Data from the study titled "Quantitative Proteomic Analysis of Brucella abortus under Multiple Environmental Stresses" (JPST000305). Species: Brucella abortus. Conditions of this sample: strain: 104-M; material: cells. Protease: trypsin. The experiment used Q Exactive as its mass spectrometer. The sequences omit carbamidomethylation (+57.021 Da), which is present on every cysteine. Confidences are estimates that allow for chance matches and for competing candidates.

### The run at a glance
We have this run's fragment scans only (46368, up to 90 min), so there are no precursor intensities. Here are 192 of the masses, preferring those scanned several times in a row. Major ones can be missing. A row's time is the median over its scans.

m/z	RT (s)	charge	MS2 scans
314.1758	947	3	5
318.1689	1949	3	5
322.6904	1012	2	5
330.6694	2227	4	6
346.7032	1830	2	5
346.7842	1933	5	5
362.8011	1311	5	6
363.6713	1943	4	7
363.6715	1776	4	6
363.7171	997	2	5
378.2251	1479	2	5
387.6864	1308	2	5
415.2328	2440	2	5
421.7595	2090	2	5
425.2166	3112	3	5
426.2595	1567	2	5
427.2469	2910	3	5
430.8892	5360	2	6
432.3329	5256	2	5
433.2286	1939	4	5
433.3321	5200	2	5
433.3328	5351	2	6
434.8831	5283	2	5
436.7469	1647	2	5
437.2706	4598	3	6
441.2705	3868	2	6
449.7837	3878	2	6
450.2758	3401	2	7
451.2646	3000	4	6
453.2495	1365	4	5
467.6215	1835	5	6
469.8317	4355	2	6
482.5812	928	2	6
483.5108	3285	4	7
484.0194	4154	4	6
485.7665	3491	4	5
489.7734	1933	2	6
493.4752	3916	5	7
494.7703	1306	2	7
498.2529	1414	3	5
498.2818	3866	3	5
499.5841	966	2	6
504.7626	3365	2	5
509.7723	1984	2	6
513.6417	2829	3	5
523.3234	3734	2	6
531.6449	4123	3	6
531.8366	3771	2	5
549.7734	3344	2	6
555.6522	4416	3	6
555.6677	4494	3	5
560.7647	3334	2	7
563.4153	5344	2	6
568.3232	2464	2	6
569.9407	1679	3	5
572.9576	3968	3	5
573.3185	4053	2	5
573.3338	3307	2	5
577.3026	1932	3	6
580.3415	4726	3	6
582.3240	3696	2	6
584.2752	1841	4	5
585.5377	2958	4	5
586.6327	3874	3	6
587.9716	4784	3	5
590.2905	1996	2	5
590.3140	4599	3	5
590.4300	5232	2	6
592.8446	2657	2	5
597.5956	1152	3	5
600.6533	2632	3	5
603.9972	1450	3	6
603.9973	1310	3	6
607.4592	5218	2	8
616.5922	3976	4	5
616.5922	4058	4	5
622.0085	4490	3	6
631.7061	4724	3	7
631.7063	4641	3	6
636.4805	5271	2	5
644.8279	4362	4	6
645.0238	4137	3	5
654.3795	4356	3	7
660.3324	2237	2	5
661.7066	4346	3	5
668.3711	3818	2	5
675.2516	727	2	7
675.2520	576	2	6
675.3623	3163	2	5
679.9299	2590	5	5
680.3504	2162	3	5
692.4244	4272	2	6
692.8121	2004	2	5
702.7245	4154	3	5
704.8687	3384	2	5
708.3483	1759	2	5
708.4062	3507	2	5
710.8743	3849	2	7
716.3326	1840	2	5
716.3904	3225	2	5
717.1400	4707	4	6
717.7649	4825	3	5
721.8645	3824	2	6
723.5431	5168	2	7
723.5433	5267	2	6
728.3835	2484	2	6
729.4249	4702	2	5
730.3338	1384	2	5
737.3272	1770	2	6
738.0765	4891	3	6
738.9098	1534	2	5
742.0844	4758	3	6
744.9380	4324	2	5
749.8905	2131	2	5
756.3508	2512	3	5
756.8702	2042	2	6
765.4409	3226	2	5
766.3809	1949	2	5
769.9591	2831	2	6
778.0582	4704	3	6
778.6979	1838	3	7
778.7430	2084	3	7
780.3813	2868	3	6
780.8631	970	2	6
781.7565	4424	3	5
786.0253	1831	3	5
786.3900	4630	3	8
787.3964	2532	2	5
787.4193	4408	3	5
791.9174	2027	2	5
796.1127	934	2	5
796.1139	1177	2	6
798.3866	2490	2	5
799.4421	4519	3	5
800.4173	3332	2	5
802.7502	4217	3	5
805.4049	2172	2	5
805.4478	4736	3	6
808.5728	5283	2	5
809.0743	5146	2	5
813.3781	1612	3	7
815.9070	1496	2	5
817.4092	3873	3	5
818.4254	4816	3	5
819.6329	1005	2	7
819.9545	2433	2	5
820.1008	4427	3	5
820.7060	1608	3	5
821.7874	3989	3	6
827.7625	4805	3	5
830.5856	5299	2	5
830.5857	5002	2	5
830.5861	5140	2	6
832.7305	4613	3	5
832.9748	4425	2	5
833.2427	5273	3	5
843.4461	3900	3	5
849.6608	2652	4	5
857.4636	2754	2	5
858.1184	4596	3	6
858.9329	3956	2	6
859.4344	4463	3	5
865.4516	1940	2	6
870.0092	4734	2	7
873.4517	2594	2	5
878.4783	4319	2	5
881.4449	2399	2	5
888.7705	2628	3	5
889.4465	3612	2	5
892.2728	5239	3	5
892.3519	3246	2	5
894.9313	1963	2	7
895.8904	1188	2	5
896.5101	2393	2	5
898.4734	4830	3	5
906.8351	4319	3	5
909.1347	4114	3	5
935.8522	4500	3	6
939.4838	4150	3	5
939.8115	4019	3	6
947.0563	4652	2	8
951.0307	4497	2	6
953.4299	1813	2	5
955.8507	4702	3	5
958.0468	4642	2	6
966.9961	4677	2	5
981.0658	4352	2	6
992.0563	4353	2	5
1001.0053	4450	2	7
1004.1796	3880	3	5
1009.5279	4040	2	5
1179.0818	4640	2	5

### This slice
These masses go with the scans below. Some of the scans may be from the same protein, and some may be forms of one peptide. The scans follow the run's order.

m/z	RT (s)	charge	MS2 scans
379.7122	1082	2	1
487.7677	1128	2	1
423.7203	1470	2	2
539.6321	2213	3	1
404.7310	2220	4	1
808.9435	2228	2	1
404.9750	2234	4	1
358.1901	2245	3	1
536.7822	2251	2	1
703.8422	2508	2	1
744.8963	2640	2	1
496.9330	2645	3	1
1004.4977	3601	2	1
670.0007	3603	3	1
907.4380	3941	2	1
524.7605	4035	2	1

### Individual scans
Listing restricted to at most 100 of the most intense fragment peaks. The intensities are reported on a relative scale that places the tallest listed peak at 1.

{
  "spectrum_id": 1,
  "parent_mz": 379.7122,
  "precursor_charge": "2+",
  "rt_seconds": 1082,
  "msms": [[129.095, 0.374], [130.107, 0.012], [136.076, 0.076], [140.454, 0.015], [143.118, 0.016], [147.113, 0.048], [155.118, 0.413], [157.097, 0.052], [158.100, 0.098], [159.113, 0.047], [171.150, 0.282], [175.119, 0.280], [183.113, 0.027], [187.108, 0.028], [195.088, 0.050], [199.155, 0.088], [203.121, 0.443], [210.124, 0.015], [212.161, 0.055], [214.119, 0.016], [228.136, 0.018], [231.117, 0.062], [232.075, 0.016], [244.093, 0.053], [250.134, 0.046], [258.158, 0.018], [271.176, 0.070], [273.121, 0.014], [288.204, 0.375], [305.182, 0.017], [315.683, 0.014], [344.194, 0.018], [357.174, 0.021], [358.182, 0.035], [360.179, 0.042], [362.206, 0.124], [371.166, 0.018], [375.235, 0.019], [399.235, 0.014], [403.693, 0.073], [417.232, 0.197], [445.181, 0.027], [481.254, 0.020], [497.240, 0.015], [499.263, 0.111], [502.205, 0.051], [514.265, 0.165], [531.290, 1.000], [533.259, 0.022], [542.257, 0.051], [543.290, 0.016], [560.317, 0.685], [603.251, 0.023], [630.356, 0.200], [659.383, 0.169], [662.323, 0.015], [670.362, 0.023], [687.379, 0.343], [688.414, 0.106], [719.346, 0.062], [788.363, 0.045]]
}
Fragment assignments: 175.119 = y1 +R, 288.204 = y2 +I, 531.290 = y4 +NE, 630.356 = y5 +V, 315.683 = y5(2+), 687.379 = y6 +G, 344.194 = y6(2+), 228.136 = b3 +AGV, 271.176 = y2-17, 399.235 = y3-18, 514.265 = y4-17, 210.124 = b3-18
Rank 1: AGVNEIR, probability 98%
Protein: Alanine--tRNA ligase (alaS, Q57CU0)

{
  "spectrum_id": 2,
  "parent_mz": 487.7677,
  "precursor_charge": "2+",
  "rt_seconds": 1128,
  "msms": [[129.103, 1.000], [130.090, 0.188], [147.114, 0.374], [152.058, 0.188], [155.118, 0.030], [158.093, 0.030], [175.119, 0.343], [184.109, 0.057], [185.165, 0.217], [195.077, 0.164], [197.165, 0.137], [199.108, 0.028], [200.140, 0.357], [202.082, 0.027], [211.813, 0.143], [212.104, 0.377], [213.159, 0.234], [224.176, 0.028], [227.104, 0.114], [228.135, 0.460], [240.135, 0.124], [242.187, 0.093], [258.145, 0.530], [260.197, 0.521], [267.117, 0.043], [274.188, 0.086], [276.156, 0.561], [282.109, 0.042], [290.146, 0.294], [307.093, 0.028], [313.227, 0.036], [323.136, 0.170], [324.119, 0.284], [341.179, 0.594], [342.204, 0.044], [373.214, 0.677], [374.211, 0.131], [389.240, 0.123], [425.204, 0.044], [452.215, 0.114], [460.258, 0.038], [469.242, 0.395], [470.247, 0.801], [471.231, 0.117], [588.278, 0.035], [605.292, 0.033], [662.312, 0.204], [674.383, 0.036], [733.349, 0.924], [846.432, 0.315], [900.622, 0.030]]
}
Fragment assignments: 175.119 = y1 +R, 290.146 = y2 +D, 605.292 = y5 +LSD, 662.312 = y6 +G, 733.349 = y7 +A, 846.432 = y8 +I, 242.187 = b2 +KI, 313.227 = b3 +A, 158.093 = y1-17, 224.176 = b2-18
Rank 1: KIAGLSDDR, probability 99%
Protein: Alanine--tRNA ligase (alaS, Q57CU0)

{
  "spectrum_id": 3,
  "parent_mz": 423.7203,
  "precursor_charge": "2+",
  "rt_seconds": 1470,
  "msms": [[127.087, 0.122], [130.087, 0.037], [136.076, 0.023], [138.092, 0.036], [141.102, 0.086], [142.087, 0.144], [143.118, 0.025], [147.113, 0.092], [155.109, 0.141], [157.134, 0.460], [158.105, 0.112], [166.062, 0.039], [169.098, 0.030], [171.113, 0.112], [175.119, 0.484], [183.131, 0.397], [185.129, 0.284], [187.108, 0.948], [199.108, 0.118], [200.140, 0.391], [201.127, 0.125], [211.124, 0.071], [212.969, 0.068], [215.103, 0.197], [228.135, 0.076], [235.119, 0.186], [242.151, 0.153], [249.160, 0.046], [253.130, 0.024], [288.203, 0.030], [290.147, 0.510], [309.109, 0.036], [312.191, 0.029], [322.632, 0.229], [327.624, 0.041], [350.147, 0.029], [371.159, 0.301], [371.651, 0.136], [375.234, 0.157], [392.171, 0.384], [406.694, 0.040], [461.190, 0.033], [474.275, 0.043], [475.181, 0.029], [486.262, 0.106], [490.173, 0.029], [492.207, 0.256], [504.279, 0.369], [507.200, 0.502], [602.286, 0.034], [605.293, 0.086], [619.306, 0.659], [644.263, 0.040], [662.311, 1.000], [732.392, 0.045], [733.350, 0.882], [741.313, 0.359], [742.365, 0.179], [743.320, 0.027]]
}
Against scan 2, this peptide measures about 128.09 Da lighter. Shared peaks include scan 2's y1, y2, y5, y6 and y7. Moved by the same mass: scan 2's b3 to 185.129 (b2 here).
Fragment assignments: 175.119 = y1 +R, 290.147 = y2 +D, 492.207 = y4 +SD, 605.293 = y5 +L, 662.311 = y6 +G, 733.350 = y7 +A, 185.129 = b2 +IA, 242.151 = b3 +G, 475.181 = y4-17, 157.134 = a2
Rank 1: IAGLSDDR, probability 99%
Protein: Alanine--tRNA ligase (alaS, Q57CU0)

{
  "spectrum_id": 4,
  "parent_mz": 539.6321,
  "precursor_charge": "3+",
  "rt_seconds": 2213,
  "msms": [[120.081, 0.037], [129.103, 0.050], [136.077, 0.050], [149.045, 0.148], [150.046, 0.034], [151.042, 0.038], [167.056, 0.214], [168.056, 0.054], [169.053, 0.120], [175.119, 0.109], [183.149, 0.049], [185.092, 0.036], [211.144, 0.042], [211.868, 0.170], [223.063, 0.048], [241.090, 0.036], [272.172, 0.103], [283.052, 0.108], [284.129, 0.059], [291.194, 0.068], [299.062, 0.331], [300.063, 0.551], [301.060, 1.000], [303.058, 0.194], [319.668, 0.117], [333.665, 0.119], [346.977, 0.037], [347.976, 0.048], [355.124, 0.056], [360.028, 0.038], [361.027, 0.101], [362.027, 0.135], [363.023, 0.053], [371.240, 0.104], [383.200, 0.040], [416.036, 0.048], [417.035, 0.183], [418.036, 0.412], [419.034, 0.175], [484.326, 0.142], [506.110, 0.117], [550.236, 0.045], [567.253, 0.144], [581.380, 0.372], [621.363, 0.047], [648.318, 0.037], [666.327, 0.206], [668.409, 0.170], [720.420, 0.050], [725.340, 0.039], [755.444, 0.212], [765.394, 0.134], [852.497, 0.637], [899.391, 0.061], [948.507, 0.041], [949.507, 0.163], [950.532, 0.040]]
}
Fragment assignments: 175.119 = y1 +R, 272.172 = y2 +P, 371.240 = y3 +V, 484.326 = y4 +L, 581.380 = y5 +P, 291.194 = y5(2+), 668.409 = y6 +S, 755.444 = y7 +S, 852.497 = y8 +P, 567.253 = b5, 284.129 = b5(2+), 666.327 = b6 +V, 333.665 = b6(2+), 765.394 = b7 +V, 383.200 = b7(2+), 648.318 = b6-18
Rank 1: KN(+0.98)GHEVVPSSPLVPR, probability 95%
Protein: Alanine--tRNA ligase (alaS, Q57CU0)

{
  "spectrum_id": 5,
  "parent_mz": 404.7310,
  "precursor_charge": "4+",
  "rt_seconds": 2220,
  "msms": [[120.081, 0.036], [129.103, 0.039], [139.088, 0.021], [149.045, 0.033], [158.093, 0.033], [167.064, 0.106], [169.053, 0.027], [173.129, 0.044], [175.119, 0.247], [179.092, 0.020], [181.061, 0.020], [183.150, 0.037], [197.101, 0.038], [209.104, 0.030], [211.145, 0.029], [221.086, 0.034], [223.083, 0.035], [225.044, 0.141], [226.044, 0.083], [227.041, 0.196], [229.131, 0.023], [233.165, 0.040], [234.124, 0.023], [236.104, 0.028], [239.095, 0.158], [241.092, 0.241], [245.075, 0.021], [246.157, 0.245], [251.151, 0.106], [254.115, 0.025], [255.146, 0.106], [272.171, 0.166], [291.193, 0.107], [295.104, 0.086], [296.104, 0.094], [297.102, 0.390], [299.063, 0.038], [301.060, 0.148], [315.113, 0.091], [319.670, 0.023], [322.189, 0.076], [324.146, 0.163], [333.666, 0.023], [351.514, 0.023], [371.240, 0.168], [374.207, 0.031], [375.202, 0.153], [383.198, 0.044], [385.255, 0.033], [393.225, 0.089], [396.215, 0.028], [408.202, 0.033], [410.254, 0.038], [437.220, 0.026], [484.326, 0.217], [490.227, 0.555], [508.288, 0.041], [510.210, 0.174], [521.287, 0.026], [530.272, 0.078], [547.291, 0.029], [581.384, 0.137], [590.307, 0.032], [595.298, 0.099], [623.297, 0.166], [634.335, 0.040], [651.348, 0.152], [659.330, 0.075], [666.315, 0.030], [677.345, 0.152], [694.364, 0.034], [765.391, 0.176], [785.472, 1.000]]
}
Against scan 4, this peptide measures about 0.98 Da lighter. Recurring here: scan 4's y1, y2, y3, y4, y5 and y5(2+).
Fragment assignments: 175.119 = y1 +R, 272.171 = y2 +P, 371.240 = y3 +V, 484.326 = y4 +L, 581.384 = y5 +P, 291.193 = y5(2+), 437.220 = b4, 158.093 = y1-17, 255.146 = y2-17
Rank 1: KNGHEVVPSSPLVPR, probability 90%
Protein: Alanine--tRNA ligase (alaS, Q57CU0)
Probably co-isolated: WHADIVDEAR (3+, m/z 404.53): 246.157 = y2, 324.146 = b2, 375.202 = y3, 490.227 = y4, 510.210 = b4, 623.297 = b5

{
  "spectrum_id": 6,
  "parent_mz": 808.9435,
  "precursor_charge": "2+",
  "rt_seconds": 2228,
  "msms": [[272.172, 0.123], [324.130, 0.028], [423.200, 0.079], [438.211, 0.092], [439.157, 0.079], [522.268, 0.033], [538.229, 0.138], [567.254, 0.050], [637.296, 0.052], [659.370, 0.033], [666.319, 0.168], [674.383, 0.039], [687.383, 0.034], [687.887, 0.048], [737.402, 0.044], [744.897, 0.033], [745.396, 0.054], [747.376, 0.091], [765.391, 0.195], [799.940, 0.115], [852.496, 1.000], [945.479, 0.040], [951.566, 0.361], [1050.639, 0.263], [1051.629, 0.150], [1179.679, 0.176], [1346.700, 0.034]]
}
The same neutral mass as scan 4, at another charge and at about the same time. Recurring here: scan 4's b5, b6, b7, y2 and y8.
Fragment assignments: 272.172 = y2 +PR, 852.496 = y8, 951.566 = y9 +V, 1050.639 = y10 +V, 1179.679 = y11 +E, 687.383 = y13(2+) +GH, 744.897 = y14(2+) +N(+0.98), 438.211 = b4, 567.254 = b5 +E, 666.319 = b6 +V, 765.391 = b7 +V, 747.376 = b7-18, 799.940 = p-18(2+), 324.130 = GHE internal, 423.200 = GHEV internal, 439.157 = N(+0.98)GHE internal, 687.887 = y13(2+) 13C, 745.396 = y14(2+) 13C
Rank 1: KN(+0.98)GHEVVPSSPLVPR, probability 95%
Protein: Alanine--tRNA ligase (alaS, Q57CU0)

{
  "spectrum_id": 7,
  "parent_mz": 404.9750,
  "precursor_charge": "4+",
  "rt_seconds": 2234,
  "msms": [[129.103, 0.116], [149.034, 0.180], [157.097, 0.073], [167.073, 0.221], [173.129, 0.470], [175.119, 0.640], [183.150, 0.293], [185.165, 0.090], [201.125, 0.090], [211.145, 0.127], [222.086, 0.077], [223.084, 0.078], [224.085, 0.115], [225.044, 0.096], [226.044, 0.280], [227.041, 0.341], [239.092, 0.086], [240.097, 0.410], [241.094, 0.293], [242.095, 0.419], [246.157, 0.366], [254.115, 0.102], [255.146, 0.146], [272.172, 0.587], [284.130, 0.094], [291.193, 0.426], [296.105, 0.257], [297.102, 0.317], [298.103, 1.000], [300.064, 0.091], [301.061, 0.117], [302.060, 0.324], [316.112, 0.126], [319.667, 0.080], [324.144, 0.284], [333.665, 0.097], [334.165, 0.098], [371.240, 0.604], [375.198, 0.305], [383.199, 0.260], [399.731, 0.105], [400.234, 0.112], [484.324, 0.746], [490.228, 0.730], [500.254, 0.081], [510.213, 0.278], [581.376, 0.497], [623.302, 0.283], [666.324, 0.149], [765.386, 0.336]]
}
The same neutral mass as scan 6, at another charge and at about the same time. Recurring here: scan 6's b6, b7 and y2.
Fragment assignments: 175.119 = y1 +R, 272.172 = y2 +P, 371.240 = y3 +V, 484.324 = y4 +L, 581.376 = y5 +P, 291.193 = y5(2+), 284.130 = b5(2+), 666.324 = b6 +V, 333.665 = b6(2+), 765.386 = b7 +V, 383.199 = b7(2+), 255.146 = y2-17
Rank 1: KN(+0.98)GHEVVPSSPLVPR, probability 95%
Protein: Alanine--tRNA ligase (alaS, Q57CU0)

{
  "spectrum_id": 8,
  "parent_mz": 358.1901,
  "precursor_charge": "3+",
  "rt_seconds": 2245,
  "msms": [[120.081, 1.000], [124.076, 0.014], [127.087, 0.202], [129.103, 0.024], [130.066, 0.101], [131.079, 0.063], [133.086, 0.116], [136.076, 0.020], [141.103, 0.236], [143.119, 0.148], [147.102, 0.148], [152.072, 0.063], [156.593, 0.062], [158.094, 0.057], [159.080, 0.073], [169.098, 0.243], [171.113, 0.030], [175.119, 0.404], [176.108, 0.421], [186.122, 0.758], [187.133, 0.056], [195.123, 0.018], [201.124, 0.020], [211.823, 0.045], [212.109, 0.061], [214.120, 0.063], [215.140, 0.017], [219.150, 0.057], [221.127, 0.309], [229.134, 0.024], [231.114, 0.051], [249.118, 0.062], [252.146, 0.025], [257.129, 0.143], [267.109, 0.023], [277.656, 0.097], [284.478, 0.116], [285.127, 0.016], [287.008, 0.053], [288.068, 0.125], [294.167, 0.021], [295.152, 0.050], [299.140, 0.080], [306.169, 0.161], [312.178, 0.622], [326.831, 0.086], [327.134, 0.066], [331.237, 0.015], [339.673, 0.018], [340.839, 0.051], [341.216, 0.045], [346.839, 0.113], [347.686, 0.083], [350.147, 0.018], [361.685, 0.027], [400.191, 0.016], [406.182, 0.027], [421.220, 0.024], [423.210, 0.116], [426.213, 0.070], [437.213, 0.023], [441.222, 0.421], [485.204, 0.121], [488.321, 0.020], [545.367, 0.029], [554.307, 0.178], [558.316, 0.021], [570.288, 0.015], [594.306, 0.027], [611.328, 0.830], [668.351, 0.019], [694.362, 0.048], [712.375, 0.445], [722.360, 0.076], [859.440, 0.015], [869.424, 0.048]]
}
Fragment assignments: 175.119 = y1 +R, 312.178 = y2 +H, 156.593 = y2(2+), 441.222 = y3 +E, 554.307 = y4 +L, 277.656 = y4(2+), 611.328 = y5 +G, 306.169 = y5(2+), 712.375 = y6 +T, 859.440 = y7 +F, 214.120 = b2 +NV, 158.094 = y1-17, 294.167 = y2-18, 295.152 = y2-17, 423.210 = y3-18, 212.109 = y3-18(2+), 594.306 = y5-17, 694.362 = y6-18, 347.686 = y6-18(2+), 421.220 = y7-18(2+), 186.122 = a2, 143.119 = GL-28 internal, 171.113 = GL internal, 267.109 = EH internal, 437.213 = GLEH internal, 120.081 = immonium F
Rank 1: NVFTGLEHR, probability 99%
Protein: Alanine--tRNA ligase (alaS, Q57CU0)

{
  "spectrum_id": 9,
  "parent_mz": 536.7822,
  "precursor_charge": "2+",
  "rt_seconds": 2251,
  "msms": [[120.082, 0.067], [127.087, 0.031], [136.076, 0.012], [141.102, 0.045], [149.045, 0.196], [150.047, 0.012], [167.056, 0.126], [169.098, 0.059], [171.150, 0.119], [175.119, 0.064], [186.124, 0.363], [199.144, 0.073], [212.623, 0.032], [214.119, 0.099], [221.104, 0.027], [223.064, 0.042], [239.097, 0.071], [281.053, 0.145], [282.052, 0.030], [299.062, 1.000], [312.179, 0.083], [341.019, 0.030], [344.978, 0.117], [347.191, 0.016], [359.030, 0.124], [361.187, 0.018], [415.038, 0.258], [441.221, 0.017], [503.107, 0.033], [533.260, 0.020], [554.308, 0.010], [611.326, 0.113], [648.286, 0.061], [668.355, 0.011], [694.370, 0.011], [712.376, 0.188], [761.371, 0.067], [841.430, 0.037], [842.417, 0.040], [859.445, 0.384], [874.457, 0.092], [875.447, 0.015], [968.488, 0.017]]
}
The same neutral mass as scan 8, in a different charge state and at about the same time. Recurring here: that scan's b2, y1, y2, y3, y4, y5, y6 and y7.
Fragment assignments: 175.119 = y1 +R, 312.179 = y2 +H, 441.221 = y3 +E, 554.308 = y4 +L, 611.326 = y5 +G, 712.376 = y6 +T, 859.445 = y7 +F, 214.119 = b2 +NV, 361.187 = b3 +F, 694.370 = y6-18, 841.430 = y7-18, 842.417 = y7-17, 186.124 = a2, 120.082 = immonium F
Rank 1: NVFTGLEHR, probability 99%
Protein: Alanine--tRNA ligase (alaS, Q57CU0)
Probably co-isolated: VVILDADAEK (2+, m/z 536.80): 199.144 = b2, 347.191 = y3, 533.260 = y5, 648.286 = y6, 761.371 = y7, 874.457 = y8

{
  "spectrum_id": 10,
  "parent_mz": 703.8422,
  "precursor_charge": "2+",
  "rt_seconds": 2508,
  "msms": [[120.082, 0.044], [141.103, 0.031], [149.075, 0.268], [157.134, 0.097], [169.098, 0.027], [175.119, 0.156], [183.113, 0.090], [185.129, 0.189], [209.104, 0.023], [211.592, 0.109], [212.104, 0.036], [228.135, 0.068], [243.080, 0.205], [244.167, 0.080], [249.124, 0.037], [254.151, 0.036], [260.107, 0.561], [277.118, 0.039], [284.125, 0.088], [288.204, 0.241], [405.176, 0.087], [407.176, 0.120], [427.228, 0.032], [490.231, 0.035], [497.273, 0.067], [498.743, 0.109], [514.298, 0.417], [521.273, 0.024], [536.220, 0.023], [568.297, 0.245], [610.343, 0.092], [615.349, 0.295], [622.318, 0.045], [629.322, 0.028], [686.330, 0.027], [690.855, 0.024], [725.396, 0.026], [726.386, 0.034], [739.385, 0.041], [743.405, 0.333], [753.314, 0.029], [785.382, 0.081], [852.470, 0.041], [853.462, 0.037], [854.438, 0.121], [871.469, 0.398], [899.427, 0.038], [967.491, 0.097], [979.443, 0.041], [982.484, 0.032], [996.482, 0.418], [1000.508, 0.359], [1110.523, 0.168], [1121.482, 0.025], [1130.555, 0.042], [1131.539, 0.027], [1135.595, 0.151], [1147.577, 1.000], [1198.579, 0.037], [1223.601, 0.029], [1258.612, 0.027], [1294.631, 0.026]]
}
Fragment assignments: 175.119 = y1 +R, 288.204 = y2 +L, 514.298 = y4 +PE, 615.349 = y5 +T, 743.405 = y6 +Q, 871.469 = y7 +Q, 1000.508 = y8 +E, 1147.577 = y9 +F, 260.107 = b2 +MQ, 407.176 = b3 +F, 536.220 = b4 +E, 497.273 = y4-17, 725.396 = y6-18, 726.386 = y6-17, 853.462 = y7-18, 854.438 = y7-17, 427.228 = y7-18(2+), 1130.555 = y9-17, 1258.612 = y10-17, 629.322 = y10-18(2+), 243.080 = b2-17, 249.124 = FE-28 internal, 277.118 = FE internal, 405.176 = QFE internal, 120.082 = immonium F
Rank 1: MQFEQQTPELR, probability 99%
Protein: Alanine--tRNA ligase (alaS, Q57CU0)

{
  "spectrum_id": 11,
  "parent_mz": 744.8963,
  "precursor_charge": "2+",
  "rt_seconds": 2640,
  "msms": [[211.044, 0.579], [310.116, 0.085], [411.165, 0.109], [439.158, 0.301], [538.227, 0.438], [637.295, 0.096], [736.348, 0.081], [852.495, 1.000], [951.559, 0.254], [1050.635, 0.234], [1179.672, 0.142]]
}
Relative to scan 6, this peptide measures about 128.09 Da lighter. The peaks in common include scan 6's y8, y9, y10 and y11. Moved by the same mass: scan 6's b4 to 310.116 (b3 here), b5 to 439.158 (b4 here), b6 to 538.227 (b5 here), b7 to 637.295 (b6 here).
Fragment assignments: 852.495 = y8, 951.559 = y9 +V, 1050.635 = y10 +V, 1179.672 = y11 +E, 310.116 = b3 +N(+0.98)GH, 439.158 = b4 +E, 538.227 = b5 +V, 637.295 = b6 +V, 411.165 = a4
Rank 1: N(+0.98)GHEVVPSSPLVPR, probability 85%
Protein: Alanine--tRNA ligase (alaS, Q57CU0)

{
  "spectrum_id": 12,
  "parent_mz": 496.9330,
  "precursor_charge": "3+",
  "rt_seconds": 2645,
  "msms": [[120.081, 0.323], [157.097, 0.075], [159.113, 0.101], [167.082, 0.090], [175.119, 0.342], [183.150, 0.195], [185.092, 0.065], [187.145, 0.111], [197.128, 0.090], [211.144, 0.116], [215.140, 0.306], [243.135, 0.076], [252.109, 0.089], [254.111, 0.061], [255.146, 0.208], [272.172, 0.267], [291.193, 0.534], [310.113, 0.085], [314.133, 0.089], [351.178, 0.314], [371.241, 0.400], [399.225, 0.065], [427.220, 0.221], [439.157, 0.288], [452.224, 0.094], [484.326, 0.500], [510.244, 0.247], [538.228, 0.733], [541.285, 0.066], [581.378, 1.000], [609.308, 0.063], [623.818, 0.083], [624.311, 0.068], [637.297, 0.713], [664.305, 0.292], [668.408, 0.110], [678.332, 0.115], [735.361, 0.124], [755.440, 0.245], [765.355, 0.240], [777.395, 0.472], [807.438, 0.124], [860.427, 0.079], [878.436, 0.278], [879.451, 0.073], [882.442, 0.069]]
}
Same neutral mass as scan 11, at another charge and at about the same time. Shared peaks include that scan's b3, b4, b5 and b6.
Fragment assignments: 175.119 = y1 +R, 272.172 = y2 +P, 371.241 = y3 +V, 484.326 = y4 +L, 581.378 = y5 +P, 291.193 = y5(2+), 668.408 = y6 +S, 755.440 = y7 +S, 310.113 = b3 +N(+0.98)GH, 439.157 = b4 +E, 538.228 = b5 +V, 637.297 = b6 +V, 609.308 = b12(2+), 255.146 = y2-17, 157.097 = PS-28 internal, 167.082 = PS-18 internal, 183.150 = PL-28 internal, 185.092 = PS internal, 197.128 = VP internal, 211.144 = PL internal
Rank 1: N(+0.98)GHEVVPSSPLVPR, probability 98%
Protein: Alanine--tRNA ligase (alaS, Q57CU0)

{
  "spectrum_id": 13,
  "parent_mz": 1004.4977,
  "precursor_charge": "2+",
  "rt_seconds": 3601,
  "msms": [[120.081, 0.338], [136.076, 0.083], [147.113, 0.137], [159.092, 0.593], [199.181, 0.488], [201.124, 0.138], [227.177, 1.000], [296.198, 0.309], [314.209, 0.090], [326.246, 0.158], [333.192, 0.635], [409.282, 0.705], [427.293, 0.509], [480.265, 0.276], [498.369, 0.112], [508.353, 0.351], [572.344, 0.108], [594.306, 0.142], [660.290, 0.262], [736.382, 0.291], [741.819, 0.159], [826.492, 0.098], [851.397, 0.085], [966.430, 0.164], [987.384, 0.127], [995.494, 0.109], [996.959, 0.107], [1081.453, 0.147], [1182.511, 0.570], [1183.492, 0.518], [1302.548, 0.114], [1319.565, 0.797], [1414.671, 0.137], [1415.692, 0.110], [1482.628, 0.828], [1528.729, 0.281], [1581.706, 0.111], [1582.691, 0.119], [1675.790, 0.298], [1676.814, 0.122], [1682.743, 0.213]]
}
Fragment assignments: 147.113 = y1 +K, 333.192 = y2 +W, 480.265 = y3 +F, 594.306 = y4 +N, 736.382 = y6 +AA, 851.397 = y7 +D, 966.430 = y8 +D, 1081.453 = y9 +D, 1182.511 = y10 +T, 1319.565 = y11 +H, 660.290 = y11(2+), 1482.628 = y12 +Y, 741.819 = y12(2+), 1581.706 = y13 +V, 1682.743 = y14 +T, 227.177 = b2 +LL, 326.246 = b3 +V, 427.293 = b4 +T, 826.492 = b7 +VYH, 1414.671 = b13, 1528.729 = b14 +N, 1675.790 = b15 +F, 1302.548 = y11-17, 409.282 = b4-18, 508.353 = b5-18, 199.181 = a2, 995.494 = p-18(2+), 201.124 = VT internal, 296.198 = LVT-18 internal, 314.209 = LVT internal, 120.081 = immonium F, 136.076 = immonium Y, 159.092 = immonium W
Rank 1: LLVTVYHTDDDAANFWK, probability 99%
Protein: Alanine--tRNA ligase (alaS, Q57CU0)

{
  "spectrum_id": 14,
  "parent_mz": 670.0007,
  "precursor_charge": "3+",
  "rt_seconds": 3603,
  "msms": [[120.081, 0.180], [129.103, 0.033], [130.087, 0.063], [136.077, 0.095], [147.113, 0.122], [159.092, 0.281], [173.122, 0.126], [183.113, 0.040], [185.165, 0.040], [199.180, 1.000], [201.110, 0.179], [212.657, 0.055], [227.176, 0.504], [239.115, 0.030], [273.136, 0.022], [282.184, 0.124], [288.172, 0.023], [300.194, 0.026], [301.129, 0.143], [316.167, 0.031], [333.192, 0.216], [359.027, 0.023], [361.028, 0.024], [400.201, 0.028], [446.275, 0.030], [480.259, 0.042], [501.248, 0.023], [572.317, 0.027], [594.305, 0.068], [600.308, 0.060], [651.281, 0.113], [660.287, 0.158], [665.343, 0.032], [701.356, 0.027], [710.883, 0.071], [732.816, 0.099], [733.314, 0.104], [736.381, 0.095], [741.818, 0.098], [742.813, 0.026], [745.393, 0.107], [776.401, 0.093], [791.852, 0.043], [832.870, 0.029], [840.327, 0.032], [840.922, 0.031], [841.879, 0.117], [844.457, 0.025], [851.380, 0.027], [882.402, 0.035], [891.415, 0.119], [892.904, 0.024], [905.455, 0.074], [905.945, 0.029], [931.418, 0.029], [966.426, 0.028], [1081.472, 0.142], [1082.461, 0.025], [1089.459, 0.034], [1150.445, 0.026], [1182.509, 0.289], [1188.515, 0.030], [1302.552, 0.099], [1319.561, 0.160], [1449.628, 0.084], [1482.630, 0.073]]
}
The same neutral mass as scan 13, at another charge and at about the same time. Recurring here: scan 13's y6, y8, y9, y10, y11, y11(2+), y12 and y12(2+).
Fragment assignments: 147.113 = y1 +K, 333.192 = y2 +W, 480.259 = y3 +F, 594.305 = y4 +N, 665.343 = y5 +A, 736.381 = y6 +A, 966.426 = y8 +DD, 1081.472 = y9 +D, 1182.509 = y10 +T, 1319.561 = y11 +H, 660.287 = y11(2+), 1482.630 = y12 +Y, 741.818 = y12(2+), 841.879 = y14(2+) +TV, 891.415 = y15(2+) +V, 227.176 = b2 +LL, 129.103 = y1-18, 130.087 = y1-17, 316.167 = y2-17, 1302.552 = y11-17, 651.281 = y11-18(2+), 732.816 = y12-18(2+), 733.314 = y12-17(2+), 832.870 = y14-18(2+), 882.402 = y15-18(2+), 199.180 = a2, 239.115 = HT internal, 273.136 = YH-28 internal, 282.184 = VTV-18 internal, 300.194 = VTV internal, 301.129 = YH internal, 400.201 = VYH internal, 501.248 = TVYH internal, 120.081 = immonium F, 136.077 = immonium Y, 159.092 = immonium W
Rank 1: LLVTVYHTDDDAANFWK, probability 99%
Protein: Alanine--tRNA ligase (alaS, Q57CU0)

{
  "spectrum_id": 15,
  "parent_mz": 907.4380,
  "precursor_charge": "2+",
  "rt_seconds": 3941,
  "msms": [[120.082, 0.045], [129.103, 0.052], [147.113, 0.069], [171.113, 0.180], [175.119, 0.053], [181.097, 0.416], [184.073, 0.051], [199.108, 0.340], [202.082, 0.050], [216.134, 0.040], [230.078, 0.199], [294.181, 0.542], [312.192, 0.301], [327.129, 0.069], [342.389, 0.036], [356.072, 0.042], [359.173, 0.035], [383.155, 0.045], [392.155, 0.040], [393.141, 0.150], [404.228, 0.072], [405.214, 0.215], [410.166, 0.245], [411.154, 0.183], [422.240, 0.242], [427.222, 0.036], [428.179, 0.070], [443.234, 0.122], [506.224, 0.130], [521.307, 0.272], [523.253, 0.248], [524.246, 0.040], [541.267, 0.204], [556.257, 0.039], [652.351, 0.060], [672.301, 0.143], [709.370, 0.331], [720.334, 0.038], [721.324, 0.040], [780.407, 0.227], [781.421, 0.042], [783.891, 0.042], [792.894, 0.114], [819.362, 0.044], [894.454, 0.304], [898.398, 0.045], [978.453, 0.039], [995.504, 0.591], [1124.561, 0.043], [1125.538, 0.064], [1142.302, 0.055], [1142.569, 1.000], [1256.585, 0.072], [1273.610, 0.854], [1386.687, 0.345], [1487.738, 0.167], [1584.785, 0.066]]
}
Fragment assignments: 147.113 = y1 +K, 294.181 = y2 +F, 422.240 = y3 +Q, 521.307 = y4 +V, 652.351 = y5 +M, 709.370 = y6 +G, 780.407 = y7 +A, 894.454 = y8 +N, 995.504 = y9 +T, 1142.569 = y10 +F, 1273.610 = y11 +M, 1386.687 = y12 +L, 1487.738 = y13 +T, 1584.785 = y14 +P, 792.894 = y14(2+), 230.078 = b2 +ND, 327.129 = b3 +P, 428.179 = b4 +T, 541.267 = b5 +L, 672.301 = b6 +M, 819.362 = b7 +F, 129.103 = y1-18, 404.228 = y3-18, 405.214 = y3-17, 1124.561 = y10-18, 1125.538 = y10-17, 1256.585 = y11-17, 783.891 = y14-18(2+), 410.166 = b4-18, 411.154 = b4-17, 523.253 = b5-18, 202.082 = a2, 171.113 = PT-28 internal, 181.097 = PT-18 internal, 199.108 = PT internal, 312.192 = PTL internal, 359.173 = MVQ internal, 427.222 = DPTL internal, 443.234 = PTLM internal, 120.082 = immonium F
Rank 1: NDPTLMFTNAGMVQFK, probability 99%
Protein: Alanine--tRNA ligase (alaS, Q57CU0)

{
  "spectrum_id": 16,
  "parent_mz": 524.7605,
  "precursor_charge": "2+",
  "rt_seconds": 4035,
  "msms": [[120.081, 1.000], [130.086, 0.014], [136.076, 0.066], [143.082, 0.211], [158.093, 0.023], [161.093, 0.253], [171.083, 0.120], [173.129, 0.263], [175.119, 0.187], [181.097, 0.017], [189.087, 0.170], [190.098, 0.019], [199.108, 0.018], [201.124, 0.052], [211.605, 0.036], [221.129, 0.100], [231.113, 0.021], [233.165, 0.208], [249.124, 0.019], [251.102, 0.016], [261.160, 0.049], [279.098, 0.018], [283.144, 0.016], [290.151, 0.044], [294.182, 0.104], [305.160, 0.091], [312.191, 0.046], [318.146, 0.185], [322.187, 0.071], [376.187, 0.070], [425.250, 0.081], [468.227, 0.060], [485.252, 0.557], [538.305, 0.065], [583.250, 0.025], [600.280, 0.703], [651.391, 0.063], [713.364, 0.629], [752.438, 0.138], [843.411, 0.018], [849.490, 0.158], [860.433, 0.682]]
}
Fragment assignments: 175.119 = y1 +R, 322.187 = y2 +F, 485.252 = y3 +Y, 600.280 = y4 +D, 713.364 = y5 +L, 860.433 = y6 +F, 189.087 = b2 +ST, 158.093 = y1-17, 305.160 = y2-17, 468.227 = y3-17, 583.250 = y4-17, 843.411 = y6-17, 318.146 = b3-18, 161.093 = a2, 221.129 = TF-28 internal, 231.113 = TF-18 internal, 233.165 = FL-28 internal, 249.124 = TF internal, 251.102 = DY-28 internal, 261.160 = FL internal, 279.098 = DY internal, 376.187 = FLD internal, 120.081 = immonium F, 136.076 = immonium Y
Rank 1: STFLDYFR, probability 99%
Protein: Alanine--tRNA ligase (alaS, Q57CU0)
Probably co-isolated: SIPTLLMFK (2+, m/z 525.31): 201.124 = b2, 294.182 = y2, 538.305 = y4, 651.391 = y5, 752.438 = y6, 849.490 = y7

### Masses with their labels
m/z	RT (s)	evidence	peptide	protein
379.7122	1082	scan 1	AGVNEIR	alaS
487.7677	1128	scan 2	KIAGLSDDR	alaS
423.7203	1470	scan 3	IAGLSDDR	alaS
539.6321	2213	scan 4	KN(+0.98)GHEVVPSSPLVPR	alaS
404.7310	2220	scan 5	KNGHEVVPSSPLVPR	alaS
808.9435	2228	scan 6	KN(+0.98)GHEVVPSSPLVPR	alaS
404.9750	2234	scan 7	KN(+0.98)GHEVVPSSPLVPR	alaS
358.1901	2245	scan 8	NVFTGLEHR	alaS
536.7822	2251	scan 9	NVFTGLEHR	alaS
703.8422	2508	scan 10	MQFEQQTPELR	alaS
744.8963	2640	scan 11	N(+0.98)GHEVVPSSPLVPR	alaS
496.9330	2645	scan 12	N(+0.98)GHEVVPSSPLVPR	alaS
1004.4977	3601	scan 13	LLVTVYHTDDDAANFWK	alaS
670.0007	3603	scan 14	LLVTVYHTDDDAANFWK	alaS
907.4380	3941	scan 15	NDPTLMFTNAGMVQFK	alaS
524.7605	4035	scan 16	STFLDYFR	alaS

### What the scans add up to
- Scans 1, 2, 3, 4, 5, 6, 7, 8, 9, 10, 11, 12, 13, 14, 15 and 16: 10 peptides of Alanine--tRNA ligase (alaS, Q57CU0). These scans cover residues 2-56, 125-150 and 207-217 of its 885 residues.